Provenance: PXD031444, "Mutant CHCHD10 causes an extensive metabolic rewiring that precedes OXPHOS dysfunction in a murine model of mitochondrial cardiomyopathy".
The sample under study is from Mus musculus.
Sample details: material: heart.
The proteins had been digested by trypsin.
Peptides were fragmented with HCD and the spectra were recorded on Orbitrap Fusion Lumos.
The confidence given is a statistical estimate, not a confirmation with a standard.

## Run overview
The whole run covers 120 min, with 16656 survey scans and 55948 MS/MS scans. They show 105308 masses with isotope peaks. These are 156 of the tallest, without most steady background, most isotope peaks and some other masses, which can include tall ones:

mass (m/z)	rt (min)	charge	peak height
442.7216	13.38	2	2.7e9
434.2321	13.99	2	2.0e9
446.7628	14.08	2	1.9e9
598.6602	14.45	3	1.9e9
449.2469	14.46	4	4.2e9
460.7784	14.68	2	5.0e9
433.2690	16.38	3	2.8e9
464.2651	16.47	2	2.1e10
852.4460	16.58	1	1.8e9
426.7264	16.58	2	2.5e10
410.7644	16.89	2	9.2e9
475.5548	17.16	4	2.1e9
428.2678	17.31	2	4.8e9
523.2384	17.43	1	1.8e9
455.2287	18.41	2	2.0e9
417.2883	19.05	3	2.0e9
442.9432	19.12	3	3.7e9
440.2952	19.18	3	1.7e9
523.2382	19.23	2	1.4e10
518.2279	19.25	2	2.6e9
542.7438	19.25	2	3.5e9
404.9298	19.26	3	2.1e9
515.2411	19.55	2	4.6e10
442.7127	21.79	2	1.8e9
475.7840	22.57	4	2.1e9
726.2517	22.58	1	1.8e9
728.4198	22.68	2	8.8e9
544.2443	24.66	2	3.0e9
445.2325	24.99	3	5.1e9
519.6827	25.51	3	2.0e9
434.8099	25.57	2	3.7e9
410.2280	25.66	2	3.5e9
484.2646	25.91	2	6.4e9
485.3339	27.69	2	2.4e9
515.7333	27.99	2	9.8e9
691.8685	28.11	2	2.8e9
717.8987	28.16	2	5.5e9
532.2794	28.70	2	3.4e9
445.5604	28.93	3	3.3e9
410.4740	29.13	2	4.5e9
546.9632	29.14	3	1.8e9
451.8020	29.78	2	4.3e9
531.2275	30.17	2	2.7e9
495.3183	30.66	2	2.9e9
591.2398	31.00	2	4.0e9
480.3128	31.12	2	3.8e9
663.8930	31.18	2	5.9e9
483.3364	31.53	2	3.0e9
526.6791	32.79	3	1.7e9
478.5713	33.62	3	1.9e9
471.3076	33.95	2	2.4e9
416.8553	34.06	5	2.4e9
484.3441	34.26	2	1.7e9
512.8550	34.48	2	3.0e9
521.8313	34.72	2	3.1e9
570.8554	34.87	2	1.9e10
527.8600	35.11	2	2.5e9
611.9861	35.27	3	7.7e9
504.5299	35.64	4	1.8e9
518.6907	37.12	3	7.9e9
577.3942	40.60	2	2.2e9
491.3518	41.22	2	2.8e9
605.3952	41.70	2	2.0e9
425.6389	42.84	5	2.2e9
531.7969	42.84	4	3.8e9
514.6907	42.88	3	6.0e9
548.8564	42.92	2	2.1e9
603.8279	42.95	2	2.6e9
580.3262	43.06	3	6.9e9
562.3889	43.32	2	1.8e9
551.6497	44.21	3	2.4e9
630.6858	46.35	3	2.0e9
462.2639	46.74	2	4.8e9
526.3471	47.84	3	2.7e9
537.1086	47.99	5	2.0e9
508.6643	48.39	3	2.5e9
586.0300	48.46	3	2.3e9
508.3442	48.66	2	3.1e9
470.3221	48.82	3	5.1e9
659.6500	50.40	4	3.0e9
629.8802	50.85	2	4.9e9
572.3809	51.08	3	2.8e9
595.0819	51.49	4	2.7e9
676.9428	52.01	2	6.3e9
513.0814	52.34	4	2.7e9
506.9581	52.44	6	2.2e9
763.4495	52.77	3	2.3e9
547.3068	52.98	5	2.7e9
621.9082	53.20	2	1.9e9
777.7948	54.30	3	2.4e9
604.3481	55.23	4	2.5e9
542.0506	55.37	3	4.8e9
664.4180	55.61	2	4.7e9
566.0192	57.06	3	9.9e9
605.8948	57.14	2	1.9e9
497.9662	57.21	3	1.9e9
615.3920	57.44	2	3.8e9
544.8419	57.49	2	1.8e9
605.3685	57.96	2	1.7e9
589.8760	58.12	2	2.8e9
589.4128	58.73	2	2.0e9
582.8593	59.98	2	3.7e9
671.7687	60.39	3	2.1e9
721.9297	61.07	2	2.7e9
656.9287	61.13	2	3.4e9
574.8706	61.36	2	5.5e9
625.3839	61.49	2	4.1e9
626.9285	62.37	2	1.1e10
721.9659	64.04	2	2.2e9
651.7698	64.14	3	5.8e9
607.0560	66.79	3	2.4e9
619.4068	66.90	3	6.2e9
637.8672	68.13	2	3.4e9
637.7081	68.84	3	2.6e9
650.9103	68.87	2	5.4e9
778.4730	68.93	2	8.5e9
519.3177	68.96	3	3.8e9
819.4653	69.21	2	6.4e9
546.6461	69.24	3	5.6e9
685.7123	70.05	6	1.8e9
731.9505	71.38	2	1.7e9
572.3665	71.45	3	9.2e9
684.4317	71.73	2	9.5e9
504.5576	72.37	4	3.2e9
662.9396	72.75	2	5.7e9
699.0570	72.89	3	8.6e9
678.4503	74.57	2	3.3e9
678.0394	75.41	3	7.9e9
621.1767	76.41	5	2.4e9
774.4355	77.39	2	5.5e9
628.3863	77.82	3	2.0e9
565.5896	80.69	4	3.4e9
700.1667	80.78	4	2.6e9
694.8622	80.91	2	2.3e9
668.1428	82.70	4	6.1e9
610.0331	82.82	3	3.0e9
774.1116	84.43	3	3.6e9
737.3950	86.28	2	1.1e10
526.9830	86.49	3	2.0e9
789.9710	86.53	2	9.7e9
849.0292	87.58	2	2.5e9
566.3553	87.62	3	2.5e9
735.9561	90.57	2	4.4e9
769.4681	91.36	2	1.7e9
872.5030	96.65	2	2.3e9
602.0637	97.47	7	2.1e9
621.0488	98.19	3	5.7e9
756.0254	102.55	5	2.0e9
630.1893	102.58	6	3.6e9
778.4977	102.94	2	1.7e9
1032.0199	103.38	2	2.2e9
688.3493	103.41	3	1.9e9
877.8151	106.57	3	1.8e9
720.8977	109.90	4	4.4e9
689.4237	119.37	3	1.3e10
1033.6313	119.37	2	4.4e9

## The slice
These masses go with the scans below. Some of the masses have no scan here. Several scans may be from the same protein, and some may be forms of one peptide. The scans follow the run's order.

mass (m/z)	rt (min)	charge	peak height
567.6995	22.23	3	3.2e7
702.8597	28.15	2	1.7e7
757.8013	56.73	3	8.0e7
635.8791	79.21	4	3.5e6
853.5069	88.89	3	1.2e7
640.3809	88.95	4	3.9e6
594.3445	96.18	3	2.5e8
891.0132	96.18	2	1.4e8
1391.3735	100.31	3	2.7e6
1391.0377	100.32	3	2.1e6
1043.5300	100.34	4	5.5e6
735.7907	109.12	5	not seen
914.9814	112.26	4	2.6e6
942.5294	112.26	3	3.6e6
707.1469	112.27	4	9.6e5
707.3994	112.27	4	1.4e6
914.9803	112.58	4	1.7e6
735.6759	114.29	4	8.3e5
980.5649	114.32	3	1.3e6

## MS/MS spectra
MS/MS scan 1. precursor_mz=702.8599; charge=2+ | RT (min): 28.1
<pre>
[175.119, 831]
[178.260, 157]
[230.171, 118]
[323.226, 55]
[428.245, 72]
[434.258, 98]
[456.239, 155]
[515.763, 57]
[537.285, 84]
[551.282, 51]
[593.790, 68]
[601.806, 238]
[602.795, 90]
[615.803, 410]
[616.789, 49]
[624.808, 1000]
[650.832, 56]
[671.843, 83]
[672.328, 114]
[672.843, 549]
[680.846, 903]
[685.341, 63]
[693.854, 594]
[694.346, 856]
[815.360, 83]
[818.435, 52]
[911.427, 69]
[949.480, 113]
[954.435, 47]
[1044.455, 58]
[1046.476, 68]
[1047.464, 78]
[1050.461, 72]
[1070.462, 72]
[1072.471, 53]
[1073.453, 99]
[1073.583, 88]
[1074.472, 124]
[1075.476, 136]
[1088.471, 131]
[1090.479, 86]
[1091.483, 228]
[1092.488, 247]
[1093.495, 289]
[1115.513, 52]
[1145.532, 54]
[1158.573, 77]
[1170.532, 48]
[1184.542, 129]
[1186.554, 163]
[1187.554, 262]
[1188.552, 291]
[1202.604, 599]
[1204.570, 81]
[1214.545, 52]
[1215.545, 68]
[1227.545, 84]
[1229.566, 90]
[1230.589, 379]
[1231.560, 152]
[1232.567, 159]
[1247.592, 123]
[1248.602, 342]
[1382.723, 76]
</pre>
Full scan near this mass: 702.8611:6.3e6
What it could be: unidentified

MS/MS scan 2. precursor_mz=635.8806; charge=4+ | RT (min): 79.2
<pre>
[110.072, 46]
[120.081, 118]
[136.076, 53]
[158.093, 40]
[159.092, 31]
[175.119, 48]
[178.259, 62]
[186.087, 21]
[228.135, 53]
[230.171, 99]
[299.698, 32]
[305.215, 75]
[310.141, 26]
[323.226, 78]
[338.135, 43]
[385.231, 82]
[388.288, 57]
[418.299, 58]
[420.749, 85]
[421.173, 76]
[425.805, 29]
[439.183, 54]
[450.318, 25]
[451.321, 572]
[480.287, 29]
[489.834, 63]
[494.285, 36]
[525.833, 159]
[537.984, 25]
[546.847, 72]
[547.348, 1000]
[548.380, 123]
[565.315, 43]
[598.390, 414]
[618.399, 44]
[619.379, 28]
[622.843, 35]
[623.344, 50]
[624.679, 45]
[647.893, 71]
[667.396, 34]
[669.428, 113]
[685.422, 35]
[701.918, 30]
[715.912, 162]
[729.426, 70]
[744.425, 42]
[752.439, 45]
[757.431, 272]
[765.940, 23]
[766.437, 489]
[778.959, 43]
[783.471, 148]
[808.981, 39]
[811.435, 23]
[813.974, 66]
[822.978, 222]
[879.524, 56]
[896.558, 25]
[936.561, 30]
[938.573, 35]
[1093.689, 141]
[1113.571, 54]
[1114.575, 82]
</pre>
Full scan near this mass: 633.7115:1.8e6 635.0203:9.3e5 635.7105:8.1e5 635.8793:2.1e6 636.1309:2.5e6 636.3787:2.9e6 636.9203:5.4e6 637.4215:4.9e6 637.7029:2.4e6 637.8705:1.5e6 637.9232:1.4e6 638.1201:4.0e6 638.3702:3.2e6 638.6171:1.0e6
What it could be:
#1 [+304.2071]-LK[+304.2071]GADPE[-18.0106]ETILNAFK[+304.2071] - uncertain
#2 [+304.2071]-LK[+304.2071]GADPEE[-18.0106]TILNAFK[+304.2071] - uncertain
These differ only in where the modification sits.
Interpreted peaks (best match): b5^2 = 547.348, y1 = 451.321, b9^2 = 766.437, y2 = 598.390, b9-H2O^2 = 757.431, b10^2 = 822.978, b8^2 = 715.912, y4 = 783.471, b5 = 1093.689, imm(F) = 120.081, y3 = 669.428, tag ion = 305.215, y7-H2O^2 = 546.847, b10-H2O^2 = 813.974, b4^2 = 489.834, b1 = 418.299, b11^2 = 879.524, internal PE[-18.0106]ET = 439.183, internal LN = 228.135, internal PE[-18.0106]E = 338.135, internal NA-CO = 158.093, y2^2 = 299.698, b2^2 = 425.805, y5 = 896.558, internal NA = 186.087

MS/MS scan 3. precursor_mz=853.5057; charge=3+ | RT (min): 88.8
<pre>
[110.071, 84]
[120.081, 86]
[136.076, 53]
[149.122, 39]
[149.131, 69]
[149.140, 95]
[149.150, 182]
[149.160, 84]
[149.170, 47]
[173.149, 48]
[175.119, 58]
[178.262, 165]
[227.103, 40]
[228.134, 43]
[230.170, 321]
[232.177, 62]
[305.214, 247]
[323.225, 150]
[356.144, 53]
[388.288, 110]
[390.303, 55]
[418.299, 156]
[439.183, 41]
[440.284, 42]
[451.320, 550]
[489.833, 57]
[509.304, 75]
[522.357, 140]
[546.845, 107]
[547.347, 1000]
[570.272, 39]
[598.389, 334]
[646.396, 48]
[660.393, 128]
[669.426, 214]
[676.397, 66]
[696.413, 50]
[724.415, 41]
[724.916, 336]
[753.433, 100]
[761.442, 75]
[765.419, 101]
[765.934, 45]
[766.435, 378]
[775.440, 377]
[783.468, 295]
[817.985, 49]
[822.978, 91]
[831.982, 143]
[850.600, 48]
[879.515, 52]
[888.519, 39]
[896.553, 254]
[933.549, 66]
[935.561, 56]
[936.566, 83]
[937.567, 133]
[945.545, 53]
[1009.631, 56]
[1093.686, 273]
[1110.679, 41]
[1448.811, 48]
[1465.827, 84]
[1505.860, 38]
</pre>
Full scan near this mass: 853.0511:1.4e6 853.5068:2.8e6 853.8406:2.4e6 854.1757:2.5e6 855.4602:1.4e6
What it could be:
#1 [+304.2071]-LK[+304.2071]GADPEETILNAFK[+304.2071] - secure
Interpreted peaks: b5^2 = 547.347, y1 = 451.320, y4-NH3 = 766.435, b9^2 = 775.440, b8^2 = 724.916, y2 = 598.389, y4 = 783.468, b5 = 1093.686, y5 = 896.553, tag ion = 305.214, y3 = 669.426, b1 = 418.299, b10^2 = 831.982, b7^2 = 660.393, y7-H2O^2 = 546.845, b10-H2O^2 = 822.978, imm(F) = 120.081, y10 = 1465.827, internal K[+304.2071]GAD = 676.397, b4^2 = 489.833, y6 = 1009.631, a1 = 390.303, internal PEE = 356.144, b12^2 = 945.545, b8 = 1448.811, b2 = 850.600, internal LN = 228.134, y10-H2O^2 = 724.415, y7 = 1110.679, internal PE = 227.103, b11^2 = 888.519

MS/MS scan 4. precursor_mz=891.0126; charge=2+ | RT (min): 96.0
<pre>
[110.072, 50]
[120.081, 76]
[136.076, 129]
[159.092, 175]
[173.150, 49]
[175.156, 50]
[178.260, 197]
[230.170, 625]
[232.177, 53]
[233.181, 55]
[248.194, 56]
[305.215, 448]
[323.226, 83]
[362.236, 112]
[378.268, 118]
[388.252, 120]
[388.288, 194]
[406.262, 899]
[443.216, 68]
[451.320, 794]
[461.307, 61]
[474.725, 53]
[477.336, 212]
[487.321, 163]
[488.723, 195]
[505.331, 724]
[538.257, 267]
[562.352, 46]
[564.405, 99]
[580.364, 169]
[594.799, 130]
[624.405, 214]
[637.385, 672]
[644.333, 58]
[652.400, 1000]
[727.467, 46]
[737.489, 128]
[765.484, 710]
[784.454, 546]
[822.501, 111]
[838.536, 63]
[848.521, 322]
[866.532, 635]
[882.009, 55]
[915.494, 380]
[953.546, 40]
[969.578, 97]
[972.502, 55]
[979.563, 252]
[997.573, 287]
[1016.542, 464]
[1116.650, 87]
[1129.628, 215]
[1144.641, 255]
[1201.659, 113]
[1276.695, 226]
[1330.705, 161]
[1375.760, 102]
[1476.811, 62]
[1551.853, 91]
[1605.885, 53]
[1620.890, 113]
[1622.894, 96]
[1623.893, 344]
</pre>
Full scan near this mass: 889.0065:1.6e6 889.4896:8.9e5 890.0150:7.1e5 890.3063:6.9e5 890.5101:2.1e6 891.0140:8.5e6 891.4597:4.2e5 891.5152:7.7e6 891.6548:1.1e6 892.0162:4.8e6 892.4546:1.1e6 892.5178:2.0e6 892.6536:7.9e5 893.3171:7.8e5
What it could be:
#1 [+304.2071]-TVFLTMFGEK[+304.2071] - secure
Interpreted peaks: b3 = 652.400, b1 = 406.262, y1 = 451.320, b2 = 505.331, b4 = 765.484, y3 = 637.385, b5 = 866.532, y4 = 784.454, y6 = 1016.542, tag ion = 305.215, y5 = 915.494, b5-H2O = 848.521, b6 = 997.573, b7 = 1144.641, b6-H2O = 979.563, y8 = 1276.695, y7 = 1129.628, a3 = 624.405, a2 = 477.336, y2 = 580.364, b2-H2O = 487.321, b9 = 1330.705, a4 = 737.489, a1 = 378.268, b8 = 1201.659, y9 = 1375.760, a6 = 969.578, a7 = 1116.650, imm(F) = 120.081, a5 = 838.536, precursor-H2O^2 = 882.009, y2-H2O = 562.352

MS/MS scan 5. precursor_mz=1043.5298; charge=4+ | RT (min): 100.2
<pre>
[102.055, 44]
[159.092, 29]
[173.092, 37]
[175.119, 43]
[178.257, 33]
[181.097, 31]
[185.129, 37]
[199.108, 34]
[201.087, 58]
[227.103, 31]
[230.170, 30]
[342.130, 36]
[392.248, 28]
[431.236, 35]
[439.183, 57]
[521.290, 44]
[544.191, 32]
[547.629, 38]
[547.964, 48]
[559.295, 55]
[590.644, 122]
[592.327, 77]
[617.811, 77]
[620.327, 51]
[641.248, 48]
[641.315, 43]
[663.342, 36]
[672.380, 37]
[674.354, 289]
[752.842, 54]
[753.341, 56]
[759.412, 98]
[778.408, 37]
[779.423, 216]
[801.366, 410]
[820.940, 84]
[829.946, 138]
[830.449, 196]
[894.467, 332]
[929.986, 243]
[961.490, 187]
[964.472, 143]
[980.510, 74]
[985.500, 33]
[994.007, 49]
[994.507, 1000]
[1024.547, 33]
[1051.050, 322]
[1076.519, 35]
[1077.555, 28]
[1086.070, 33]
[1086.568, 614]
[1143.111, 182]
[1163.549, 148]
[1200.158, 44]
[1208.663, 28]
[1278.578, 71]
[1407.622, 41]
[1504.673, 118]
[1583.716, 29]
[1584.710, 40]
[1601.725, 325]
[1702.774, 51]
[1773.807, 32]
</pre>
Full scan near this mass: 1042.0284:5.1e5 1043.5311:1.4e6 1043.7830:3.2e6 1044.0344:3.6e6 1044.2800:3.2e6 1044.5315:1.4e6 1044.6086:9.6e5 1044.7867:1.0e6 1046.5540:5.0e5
What it could be:
#1 [+304.2071]-SEAWADNRLPLTEAELALIATPPEDSDMASLQQQR - secure
Interpreted peaks: b15^2 = 994.507, b17^2 = 1086.568, y14^2 = 801.366, b13^2 = 894.467, y14 = 1601.725, b16^2 = 1051.050, b9^2 = 674.354, b14^2 = 929.986, b11^2 = 779.423, y7 = 830.449, y8 = 961.490, b18^2 = 1143.111, y10 = 1163.549, b6 = 964.472, b12^2 = 829.946, y13 = 1504.673, y6 = 759.412, b12-H2O^2 = 820.940, b3 = 592.327, b8^2 = 617.811, y11 = 1278.578, internal EA = 201.087, internal PPED = 439.183, y13^2 13C = 753.341, y4 = 559.295, y13^2 = 752.842, y15 = 1702.774, b2 = 521.290, imm(E) = 102.055, y1 = 175.119, internal PLTEAE = 641.315, y12 = 1407.622, y14-NH3 = 1584.710, y5 = 672.380, b4 = 778.408, internal LA = 185.129, internal AT = 173.092, internal PED = 342.130, y9 = 1076.519, y3 = 431.236, internal TP = 199.108, b15-H2O^2 = 985.500, y16 = 1773.807, internal PEDSD = 544.191, internal PE = 227.103, internal TP-H2O = 181.097, y14-H2O = 1583.716, imm(W) = 159.092, b1 = 392.248, b17-H2O^2 = 1077.555

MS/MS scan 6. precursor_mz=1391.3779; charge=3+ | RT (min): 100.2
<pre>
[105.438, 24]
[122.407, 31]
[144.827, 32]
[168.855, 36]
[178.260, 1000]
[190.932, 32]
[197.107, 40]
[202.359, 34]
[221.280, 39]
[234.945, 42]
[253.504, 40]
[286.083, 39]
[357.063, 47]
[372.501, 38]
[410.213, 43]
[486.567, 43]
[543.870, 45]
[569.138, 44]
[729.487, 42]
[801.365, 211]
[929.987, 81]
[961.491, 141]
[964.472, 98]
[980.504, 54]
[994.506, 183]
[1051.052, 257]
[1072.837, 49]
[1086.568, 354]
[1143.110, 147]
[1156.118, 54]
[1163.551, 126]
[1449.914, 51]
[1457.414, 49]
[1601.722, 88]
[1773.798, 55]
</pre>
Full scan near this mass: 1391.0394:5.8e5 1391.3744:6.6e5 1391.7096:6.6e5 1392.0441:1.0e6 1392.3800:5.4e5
What it could be:
#1 [+304.2071]-SEAWADNRLPLTEAELALIATPPEDSDMASLQQQR isolated at M+1 - probable
Interpreted peaks: b17^2 = 1086.568, b16^2 = 1051.052, y14^2 = 801.365, b15^2 = 994.506, b18^2 = 1143.110, y8 = 961.491, y10 = 1163.551, b6 = 964.472, y14 = 1601.722, b14^2 = 929.987, y16 = 1773.798

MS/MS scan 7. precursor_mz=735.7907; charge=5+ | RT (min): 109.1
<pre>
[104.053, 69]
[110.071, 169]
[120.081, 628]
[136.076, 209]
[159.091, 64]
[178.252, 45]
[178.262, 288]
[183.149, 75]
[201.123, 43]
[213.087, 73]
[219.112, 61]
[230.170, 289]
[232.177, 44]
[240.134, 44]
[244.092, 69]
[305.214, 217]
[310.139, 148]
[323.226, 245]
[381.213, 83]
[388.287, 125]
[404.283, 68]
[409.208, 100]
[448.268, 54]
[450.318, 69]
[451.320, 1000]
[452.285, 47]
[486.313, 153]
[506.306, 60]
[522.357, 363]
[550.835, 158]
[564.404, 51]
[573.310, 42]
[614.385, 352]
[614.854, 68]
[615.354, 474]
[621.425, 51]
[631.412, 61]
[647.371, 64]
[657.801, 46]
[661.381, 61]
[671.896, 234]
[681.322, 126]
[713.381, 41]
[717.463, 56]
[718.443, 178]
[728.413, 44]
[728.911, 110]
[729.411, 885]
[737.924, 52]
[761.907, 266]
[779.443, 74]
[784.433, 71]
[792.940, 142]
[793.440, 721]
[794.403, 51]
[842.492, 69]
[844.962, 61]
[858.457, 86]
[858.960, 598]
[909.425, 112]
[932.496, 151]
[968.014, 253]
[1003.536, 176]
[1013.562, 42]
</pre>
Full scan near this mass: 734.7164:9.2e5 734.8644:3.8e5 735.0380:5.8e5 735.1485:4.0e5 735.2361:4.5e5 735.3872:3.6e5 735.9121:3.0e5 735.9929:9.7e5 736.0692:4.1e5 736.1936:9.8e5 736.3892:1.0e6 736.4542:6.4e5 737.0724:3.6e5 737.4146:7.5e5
What it could be:
#1 [+304.2071]-FSK[+304.2071]EEIDQMFAAFPPDVTGNLDYK[+304.2071] - secure
Interpreted peaks: y1 = 451.320, y3 = 729.411, b8^2 = 793.440, imm(F) = 120.081, b9^2 = 858.960, b5^2 = 615.354, y2 = 614.385, y11^2 = 761.907, b11^2 = 968.014, b6^2 = 671.896, tag ion = 305.214, imm(Y) = 136.076, b12^2 = 1003.536, b4^2 = 550.835, b3^2 = 486.313, b10^2 = 932.496, internal PPD = 310.139, internal PPDV = 409.208, internal PD = 213.087, b8-H2O^2 = 784.433, imm(M) = 104.053, y4 = 842.492, internal DQ = 244.092, internal FA = 219.112, b1 = 452.285, internal VT = 201.123, y6 = 1013.562, y10^2 = 713.381

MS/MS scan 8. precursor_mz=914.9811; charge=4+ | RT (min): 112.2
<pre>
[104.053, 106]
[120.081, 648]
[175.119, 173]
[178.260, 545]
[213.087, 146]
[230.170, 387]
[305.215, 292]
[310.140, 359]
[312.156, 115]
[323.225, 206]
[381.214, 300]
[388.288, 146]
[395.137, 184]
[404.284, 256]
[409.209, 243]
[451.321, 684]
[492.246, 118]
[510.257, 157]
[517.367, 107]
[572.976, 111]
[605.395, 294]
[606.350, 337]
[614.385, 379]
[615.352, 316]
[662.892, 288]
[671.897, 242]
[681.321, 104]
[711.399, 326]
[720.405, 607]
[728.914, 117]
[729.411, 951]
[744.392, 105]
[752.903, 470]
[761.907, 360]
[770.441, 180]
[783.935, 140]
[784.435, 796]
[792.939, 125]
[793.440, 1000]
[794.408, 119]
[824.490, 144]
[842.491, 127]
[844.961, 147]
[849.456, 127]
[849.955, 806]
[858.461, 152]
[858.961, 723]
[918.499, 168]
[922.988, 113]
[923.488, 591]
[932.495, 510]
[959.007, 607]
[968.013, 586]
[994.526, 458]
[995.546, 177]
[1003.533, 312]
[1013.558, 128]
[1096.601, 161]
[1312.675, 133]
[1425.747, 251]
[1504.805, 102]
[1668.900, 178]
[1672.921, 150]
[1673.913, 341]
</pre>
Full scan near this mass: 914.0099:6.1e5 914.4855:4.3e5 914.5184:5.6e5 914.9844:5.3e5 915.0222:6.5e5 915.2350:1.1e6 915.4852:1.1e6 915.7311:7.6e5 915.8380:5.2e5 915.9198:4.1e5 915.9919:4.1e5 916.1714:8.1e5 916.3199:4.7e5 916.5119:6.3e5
What it could be: unidentified

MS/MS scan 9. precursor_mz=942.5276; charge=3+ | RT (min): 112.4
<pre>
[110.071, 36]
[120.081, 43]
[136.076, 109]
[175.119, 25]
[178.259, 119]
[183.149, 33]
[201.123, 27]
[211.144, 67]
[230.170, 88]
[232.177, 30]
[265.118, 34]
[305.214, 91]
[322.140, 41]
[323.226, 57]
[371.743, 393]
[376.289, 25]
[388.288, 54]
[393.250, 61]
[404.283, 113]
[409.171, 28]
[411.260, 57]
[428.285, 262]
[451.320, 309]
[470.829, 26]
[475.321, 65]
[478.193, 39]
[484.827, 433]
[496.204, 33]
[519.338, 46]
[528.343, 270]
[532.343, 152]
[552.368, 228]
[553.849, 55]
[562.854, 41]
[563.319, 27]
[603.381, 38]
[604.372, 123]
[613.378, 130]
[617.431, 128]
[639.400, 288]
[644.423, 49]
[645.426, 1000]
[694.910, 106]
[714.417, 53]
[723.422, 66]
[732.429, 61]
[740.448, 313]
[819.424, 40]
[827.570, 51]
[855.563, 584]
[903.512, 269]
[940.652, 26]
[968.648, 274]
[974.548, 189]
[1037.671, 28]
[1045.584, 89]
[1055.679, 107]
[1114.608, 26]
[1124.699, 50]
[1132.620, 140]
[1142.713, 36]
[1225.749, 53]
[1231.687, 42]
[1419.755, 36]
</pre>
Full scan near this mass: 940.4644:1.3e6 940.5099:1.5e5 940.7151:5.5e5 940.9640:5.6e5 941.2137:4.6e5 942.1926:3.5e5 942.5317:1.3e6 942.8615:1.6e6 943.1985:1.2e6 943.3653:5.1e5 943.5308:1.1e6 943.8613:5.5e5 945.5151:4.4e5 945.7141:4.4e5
What it could be:
#1 [+304.2071]-VAGLPLISSTYGMVSAAYTSTK[+304.2071] - secure
Interpreted peaks: b4 = 645.426, b6 = 855.563, y4 = 740.448, y1 = 451.320, y3 = 639.400, b7 = 968.648, y5 = 903.512, y2 = 552.368, y6 = 974.548, b3 = 532.343, y8 = 1132.620, a4 = 617.431, b1 = 404.283, imm(Y) = 136.076, b8 = 1055.679, tag ion = 305.214, y7 = 1045.584, internal LP = 211.144, y4-NH3 = 723.422, b2 = 475.321, internal PLIS = 411.260, b10-H2O = 1225.749, a6 = 827.570, b9-H2O = 1124.699, y9 = 1231.687, internal TYG = 322.140, y11 = 1419.755, b9 = 1142.713, internal TY = 265.118, internal LP-CO = 183.149, internal STYG = 409.171, b8-H2O = 1037.671, internal IS = 201.123, a7 = 940.652, y8-H2O = 1114.608, a1 = 376.289

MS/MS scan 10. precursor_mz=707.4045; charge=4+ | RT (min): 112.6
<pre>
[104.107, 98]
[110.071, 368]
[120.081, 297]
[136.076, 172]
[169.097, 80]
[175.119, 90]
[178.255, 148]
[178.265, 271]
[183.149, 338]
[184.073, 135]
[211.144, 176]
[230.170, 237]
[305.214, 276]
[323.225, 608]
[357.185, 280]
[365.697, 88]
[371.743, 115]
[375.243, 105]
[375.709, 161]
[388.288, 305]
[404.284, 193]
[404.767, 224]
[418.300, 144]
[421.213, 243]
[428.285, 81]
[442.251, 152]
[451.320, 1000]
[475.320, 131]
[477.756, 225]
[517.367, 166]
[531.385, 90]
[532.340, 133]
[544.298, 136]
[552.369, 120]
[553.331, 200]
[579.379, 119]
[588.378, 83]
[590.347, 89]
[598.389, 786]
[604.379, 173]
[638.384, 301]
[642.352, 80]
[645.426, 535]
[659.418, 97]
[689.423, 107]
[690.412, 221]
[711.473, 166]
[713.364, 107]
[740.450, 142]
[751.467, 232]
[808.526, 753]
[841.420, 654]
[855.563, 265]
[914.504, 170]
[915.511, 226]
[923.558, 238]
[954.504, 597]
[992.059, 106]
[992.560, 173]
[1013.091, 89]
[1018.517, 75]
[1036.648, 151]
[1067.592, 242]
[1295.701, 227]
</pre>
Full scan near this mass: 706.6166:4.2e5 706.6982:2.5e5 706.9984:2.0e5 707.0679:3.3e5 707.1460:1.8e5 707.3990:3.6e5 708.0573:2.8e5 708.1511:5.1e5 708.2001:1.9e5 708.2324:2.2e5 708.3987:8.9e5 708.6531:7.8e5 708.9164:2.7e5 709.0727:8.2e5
What it could be:
#1 [+304.2071]-VAGLPLISSTYGMVSAAYTSTK[+304.2071] isolated at M+1 - probable
Interpreted peaks: y1 = 451.320, b4 = 645.426, tag ion = 305.214, b6 = 855.563, b1 = 404.284, imm(Y) = 136.076, y4 = 740.450, b3 = 532.340, b2 = 475.320, y2 = 552.369

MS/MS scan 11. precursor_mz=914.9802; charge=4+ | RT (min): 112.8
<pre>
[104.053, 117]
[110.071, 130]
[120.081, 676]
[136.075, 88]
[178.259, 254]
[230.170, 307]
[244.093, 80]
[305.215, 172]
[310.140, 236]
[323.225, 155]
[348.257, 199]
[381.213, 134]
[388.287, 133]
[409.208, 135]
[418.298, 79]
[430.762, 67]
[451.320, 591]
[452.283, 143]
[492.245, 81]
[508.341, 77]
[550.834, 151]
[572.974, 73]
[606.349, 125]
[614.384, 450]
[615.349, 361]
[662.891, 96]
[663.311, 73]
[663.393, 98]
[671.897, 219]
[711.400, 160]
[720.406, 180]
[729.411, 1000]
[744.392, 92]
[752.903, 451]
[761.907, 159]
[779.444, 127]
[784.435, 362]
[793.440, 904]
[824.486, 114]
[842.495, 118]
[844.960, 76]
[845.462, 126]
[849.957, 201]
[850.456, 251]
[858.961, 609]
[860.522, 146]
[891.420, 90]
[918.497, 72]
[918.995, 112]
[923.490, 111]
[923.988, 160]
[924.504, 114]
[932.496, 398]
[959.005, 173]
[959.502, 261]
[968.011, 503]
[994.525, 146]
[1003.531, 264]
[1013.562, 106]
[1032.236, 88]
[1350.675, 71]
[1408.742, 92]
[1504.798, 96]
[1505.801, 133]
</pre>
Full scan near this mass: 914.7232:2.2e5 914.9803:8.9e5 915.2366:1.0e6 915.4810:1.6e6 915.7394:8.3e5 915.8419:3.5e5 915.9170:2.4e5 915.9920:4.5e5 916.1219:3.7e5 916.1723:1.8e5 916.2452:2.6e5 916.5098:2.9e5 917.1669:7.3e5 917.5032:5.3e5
What it could be:
#1 [+304.2071]-FSK[+304.2071]EE[-18.0106]IDQMFAAFPPDVTGNLDYK[+304.2071] - outside chance
#2 [+304.2071]-FSK[+304.2071]EEID[-18.0106]QMFAAFPPDVTGNLDYK[+304.2071] - outside chance
#3 [+304.2071]-FSK[+304.2071]EEIDQMFAAFPPD[-18.0106]VTGNLDYK[+304.2071] - outside chance
#4 [+304.2071]-FSK[+304.2071]EEIDQMFAAFPPDVT[-18.0106]GNLDYK[+304.2071] - outside chance
These differ only in where the modification sits.
Interpreted peaks (best match): y3 = 729.411, imm(F) = 120.081, y1 = 451.320, y11-H2O^2 = 752.903, y2 = 614.384, b8^2 = 784.435, b11^2 13C = 959.502, b9^2 13C = 850.456, internal PPD = 310.140, b9^2 = 849.957, b7^2 = 720.406, b11^2 = 959.005, tag ion = 305.215, b10^2 13C = 923.988, y3-H2O = 711.400, y11^2 = 761.907, b4^2 = 550.834, b12^2 = 994.525, b1 = 452.283, internal PPDV = 409.208, y11-H2O 13C = 1505.801, b5^2 = 606.349, y4 = 842.495, imm(M) = 104.053, y4-H2O = 824.486, b10^2 = 923.490, y6 = 1013.562, b6^2 13C = 663.393, b6^2 = 662.891, y11-H2O = 1504.798, imm(Y) = 136.075, internal DQ = 244.093

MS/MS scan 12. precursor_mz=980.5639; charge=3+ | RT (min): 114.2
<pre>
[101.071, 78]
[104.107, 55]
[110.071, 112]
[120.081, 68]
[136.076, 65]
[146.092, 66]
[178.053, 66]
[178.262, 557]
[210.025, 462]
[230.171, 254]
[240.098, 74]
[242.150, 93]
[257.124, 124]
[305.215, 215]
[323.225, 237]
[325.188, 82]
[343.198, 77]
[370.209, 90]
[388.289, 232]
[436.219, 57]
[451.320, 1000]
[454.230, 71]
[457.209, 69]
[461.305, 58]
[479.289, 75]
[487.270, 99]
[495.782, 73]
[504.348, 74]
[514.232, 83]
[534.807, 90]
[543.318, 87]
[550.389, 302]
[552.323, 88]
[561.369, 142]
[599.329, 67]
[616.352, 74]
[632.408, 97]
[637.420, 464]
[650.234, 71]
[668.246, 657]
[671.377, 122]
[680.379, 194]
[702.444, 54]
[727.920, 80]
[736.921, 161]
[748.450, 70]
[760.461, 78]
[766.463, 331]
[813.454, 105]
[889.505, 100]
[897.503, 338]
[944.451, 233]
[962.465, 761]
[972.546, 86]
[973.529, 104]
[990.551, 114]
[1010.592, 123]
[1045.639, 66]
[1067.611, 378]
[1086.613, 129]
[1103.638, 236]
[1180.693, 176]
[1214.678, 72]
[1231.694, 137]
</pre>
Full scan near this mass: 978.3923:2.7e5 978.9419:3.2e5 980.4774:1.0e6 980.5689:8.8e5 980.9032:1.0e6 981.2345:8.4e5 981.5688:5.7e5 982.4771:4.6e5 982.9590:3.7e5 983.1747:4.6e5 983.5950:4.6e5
What it could be:
#1 QK[+304.2071]AQETLQQLTSVLGLMESVK[+304.2071] - secure
Interpreted peaks: y1 = 451.320, y3 = 637.420, y7 = 1067.611, y5 = 897.503, y4 = 766.463, y2 = 550.389, b7 = 1103.638, tag ion = 305.215, b9^2 = 680.379, y8 = 1180.693, b10^2 = 736.921, b2 = 561.369, b8 = 1231.694, b7-NH3 = 1086.613, internal QQ = 257.124, y6 = 1010.592, b9-H2O^2 = 671.377, b6 = 990.551, b6-NH3 = 973.529, b5 = 889.505, b6-NH3^2 = 487.270, b3 = 632.408, internal LQ = 242.150, internal LQQ = 370.209, b7^2 = 552.323, b7-H2O^2 = 543.318, b6-H2O = 972.546, internal TLQ-H2O = 325.188, b10-H2O^2 = 727.920, b4 = 760.461, a1 = 101.071, internal TLQ = 343.198, b8^2 = 616.352, internal K[+304.2071]A = 504.348, b6^2 = 495.782, b8-NH3 = 1214.678, y4-H2O = 748.450

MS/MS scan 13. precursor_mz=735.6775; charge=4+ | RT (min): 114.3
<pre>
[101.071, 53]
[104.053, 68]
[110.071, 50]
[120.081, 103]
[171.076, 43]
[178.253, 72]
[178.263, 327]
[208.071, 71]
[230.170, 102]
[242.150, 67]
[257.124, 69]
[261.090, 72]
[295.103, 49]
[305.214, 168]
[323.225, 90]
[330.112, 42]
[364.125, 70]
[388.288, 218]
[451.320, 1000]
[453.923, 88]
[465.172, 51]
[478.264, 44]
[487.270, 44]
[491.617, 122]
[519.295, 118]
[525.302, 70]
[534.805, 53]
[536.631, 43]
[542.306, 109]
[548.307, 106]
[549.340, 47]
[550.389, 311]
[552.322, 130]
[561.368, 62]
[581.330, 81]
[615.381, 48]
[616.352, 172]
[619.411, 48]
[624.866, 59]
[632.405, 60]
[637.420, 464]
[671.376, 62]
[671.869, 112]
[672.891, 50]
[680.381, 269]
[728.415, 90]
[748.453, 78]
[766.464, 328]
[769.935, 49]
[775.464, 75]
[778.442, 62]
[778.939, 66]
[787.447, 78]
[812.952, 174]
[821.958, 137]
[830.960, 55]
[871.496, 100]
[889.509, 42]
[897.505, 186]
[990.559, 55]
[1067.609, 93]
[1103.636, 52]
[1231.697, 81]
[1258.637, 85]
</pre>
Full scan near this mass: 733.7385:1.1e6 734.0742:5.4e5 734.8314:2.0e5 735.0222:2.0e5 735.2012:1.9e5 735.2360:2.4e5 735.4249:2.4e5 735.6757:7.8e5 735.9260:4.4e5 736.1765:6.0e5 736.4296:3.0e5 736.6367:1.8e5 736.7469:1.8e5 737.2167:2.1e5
The same neutral mass as scan 12, at another charge and at about the same time. Shared peaks include that scan's b8^2, b9^2, y1, y2, y3, y4, y5 and y7.
What it could be:
#1 QK[+304.2071]AQETLQQLTSVLGLMESVK[+304.2071] - secure
Interpreted peaks: y1 = 451.320, y3 = 637.420, y4 = 766.464, y2 = 550.389, b9^2 = 680.381, y5 = 897.505, b8^2 = 616.352, tag ion = 305.214, b12-H2O^2 = 821.958, b7^2 = 552.322, b9-NH3^2 = 671.869, b5-H2O = 871.496, y7 = 1067.609, b10-NH3^2 = 728.415, b8 = 1231.697, y4-H2O = 748.453, b11^2 = 787.447, internal ME = 261.090, y7-H2O^2 = 525.302, internal QQ = 257.124, imm(M) = 104.053, internal LQ = 242.150, b11-NH3^2 = 778.939, b11-H2O^2 = 778.442, b2 = 561.368, b9-H2O^2 = 671.376, b3 = 632.405, b12^2 = 830.960, b6 = 990.559, a1 = 101.071, b7 = 1103.636, b3-NH3 = 615.381, y3-H2O = 619.411, b6-NH3^2 = 487.270, b5 = 889.509

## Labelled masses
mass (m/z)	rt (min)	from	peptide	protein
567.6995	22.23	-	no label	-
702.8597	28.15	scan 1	no label	-
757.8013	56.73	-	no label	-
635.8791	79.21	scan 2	[+304.2071]-LK[+304.2071]GADPE[-18.0106]ETILNAFK[+304.2071] (site uncertain)	Myl2
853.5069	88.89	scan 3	[+304.2071]-LK[+304.2071]GADPEETILNAFK[+304.2071]	Myl2
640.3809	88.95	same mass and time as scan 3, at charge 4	[+304.2071]-LK[+304.2071]GADPEETILNAFK[+304.2071]	Myl2
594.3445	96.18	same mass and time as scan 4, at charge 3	[+304.2071]-TVFLTMFGEK[+304.2071]	Myl2 (or a close relative)
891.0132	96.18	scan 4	[+304.2071]-TVFLTMFGEK[+304.2071]	Myl2 (or a close relative)
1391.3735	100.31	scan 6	[+304.2071]-SEAWADNRLPLTEAELALIATPPEDSDMASLQQQR isolated at M+1	Plin3
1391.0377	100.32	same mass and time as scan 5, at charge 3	[+304.2071]-SEAWADNRLPLTEAELALIATPPEDSDMASLQQQR	Plin3
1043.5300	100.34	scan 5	[+304.2071]-SEAWADNRLPLTEAELALIATPPEDSDMASLQQQR	Plin3
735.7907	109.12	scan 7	[+304.2071]-FSK[+304.2071]EEIDQMFAAFPPDVTGNLDYK[+304.2071]	Myl2
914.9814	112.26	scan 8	no label	-
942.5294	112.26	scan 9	[+304.2071]-VAGLPLISSTYGMVSAAYTSTK[+304.2071]	Plin3
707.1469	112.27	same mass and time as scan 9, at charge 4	[+304.2071]-VAGLPLISSTYGMVSAAYTSTK[+304.2071]	Plin3
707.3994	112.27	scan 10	[+304.2071]-VAGLPLISSTYGMVSAAYTSTK[+304.2071] isolated at M+1	Plin3
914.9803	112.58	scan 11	[+304.2071]-FSK[+304.2071]EE[-18.0106]IDQMFAAFPPDVTGNLDYK[+304.2071] (site uncertain)	Myl2
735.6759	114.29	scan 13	QK[+304.2071]AQETLQQLTSVLGLMESVK[+304.2071]	Plin3
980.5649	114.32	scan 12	QK[+304.2071]AQETLQQLTSVLGLMESVK[+304.2071]	Plin3

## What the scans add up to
- Scans 2, 3, 4, 7 and 11: 3 peptides of Myosin regulatory light chain 2, ventricular/cardiac muscle isoform (Myl2, P51667). These scans cover residues 80-104 and 130-153 of its 166 residues. 1 of the peptides could also come from a close relative.
- Scans 5, 6, 9, 10, 12 and 13: 3 peptides of Perilipin-3 (Plin3, Q9DBG5). These scans cover residues 29-50, 200-234 and 267-287 of its 437 residues.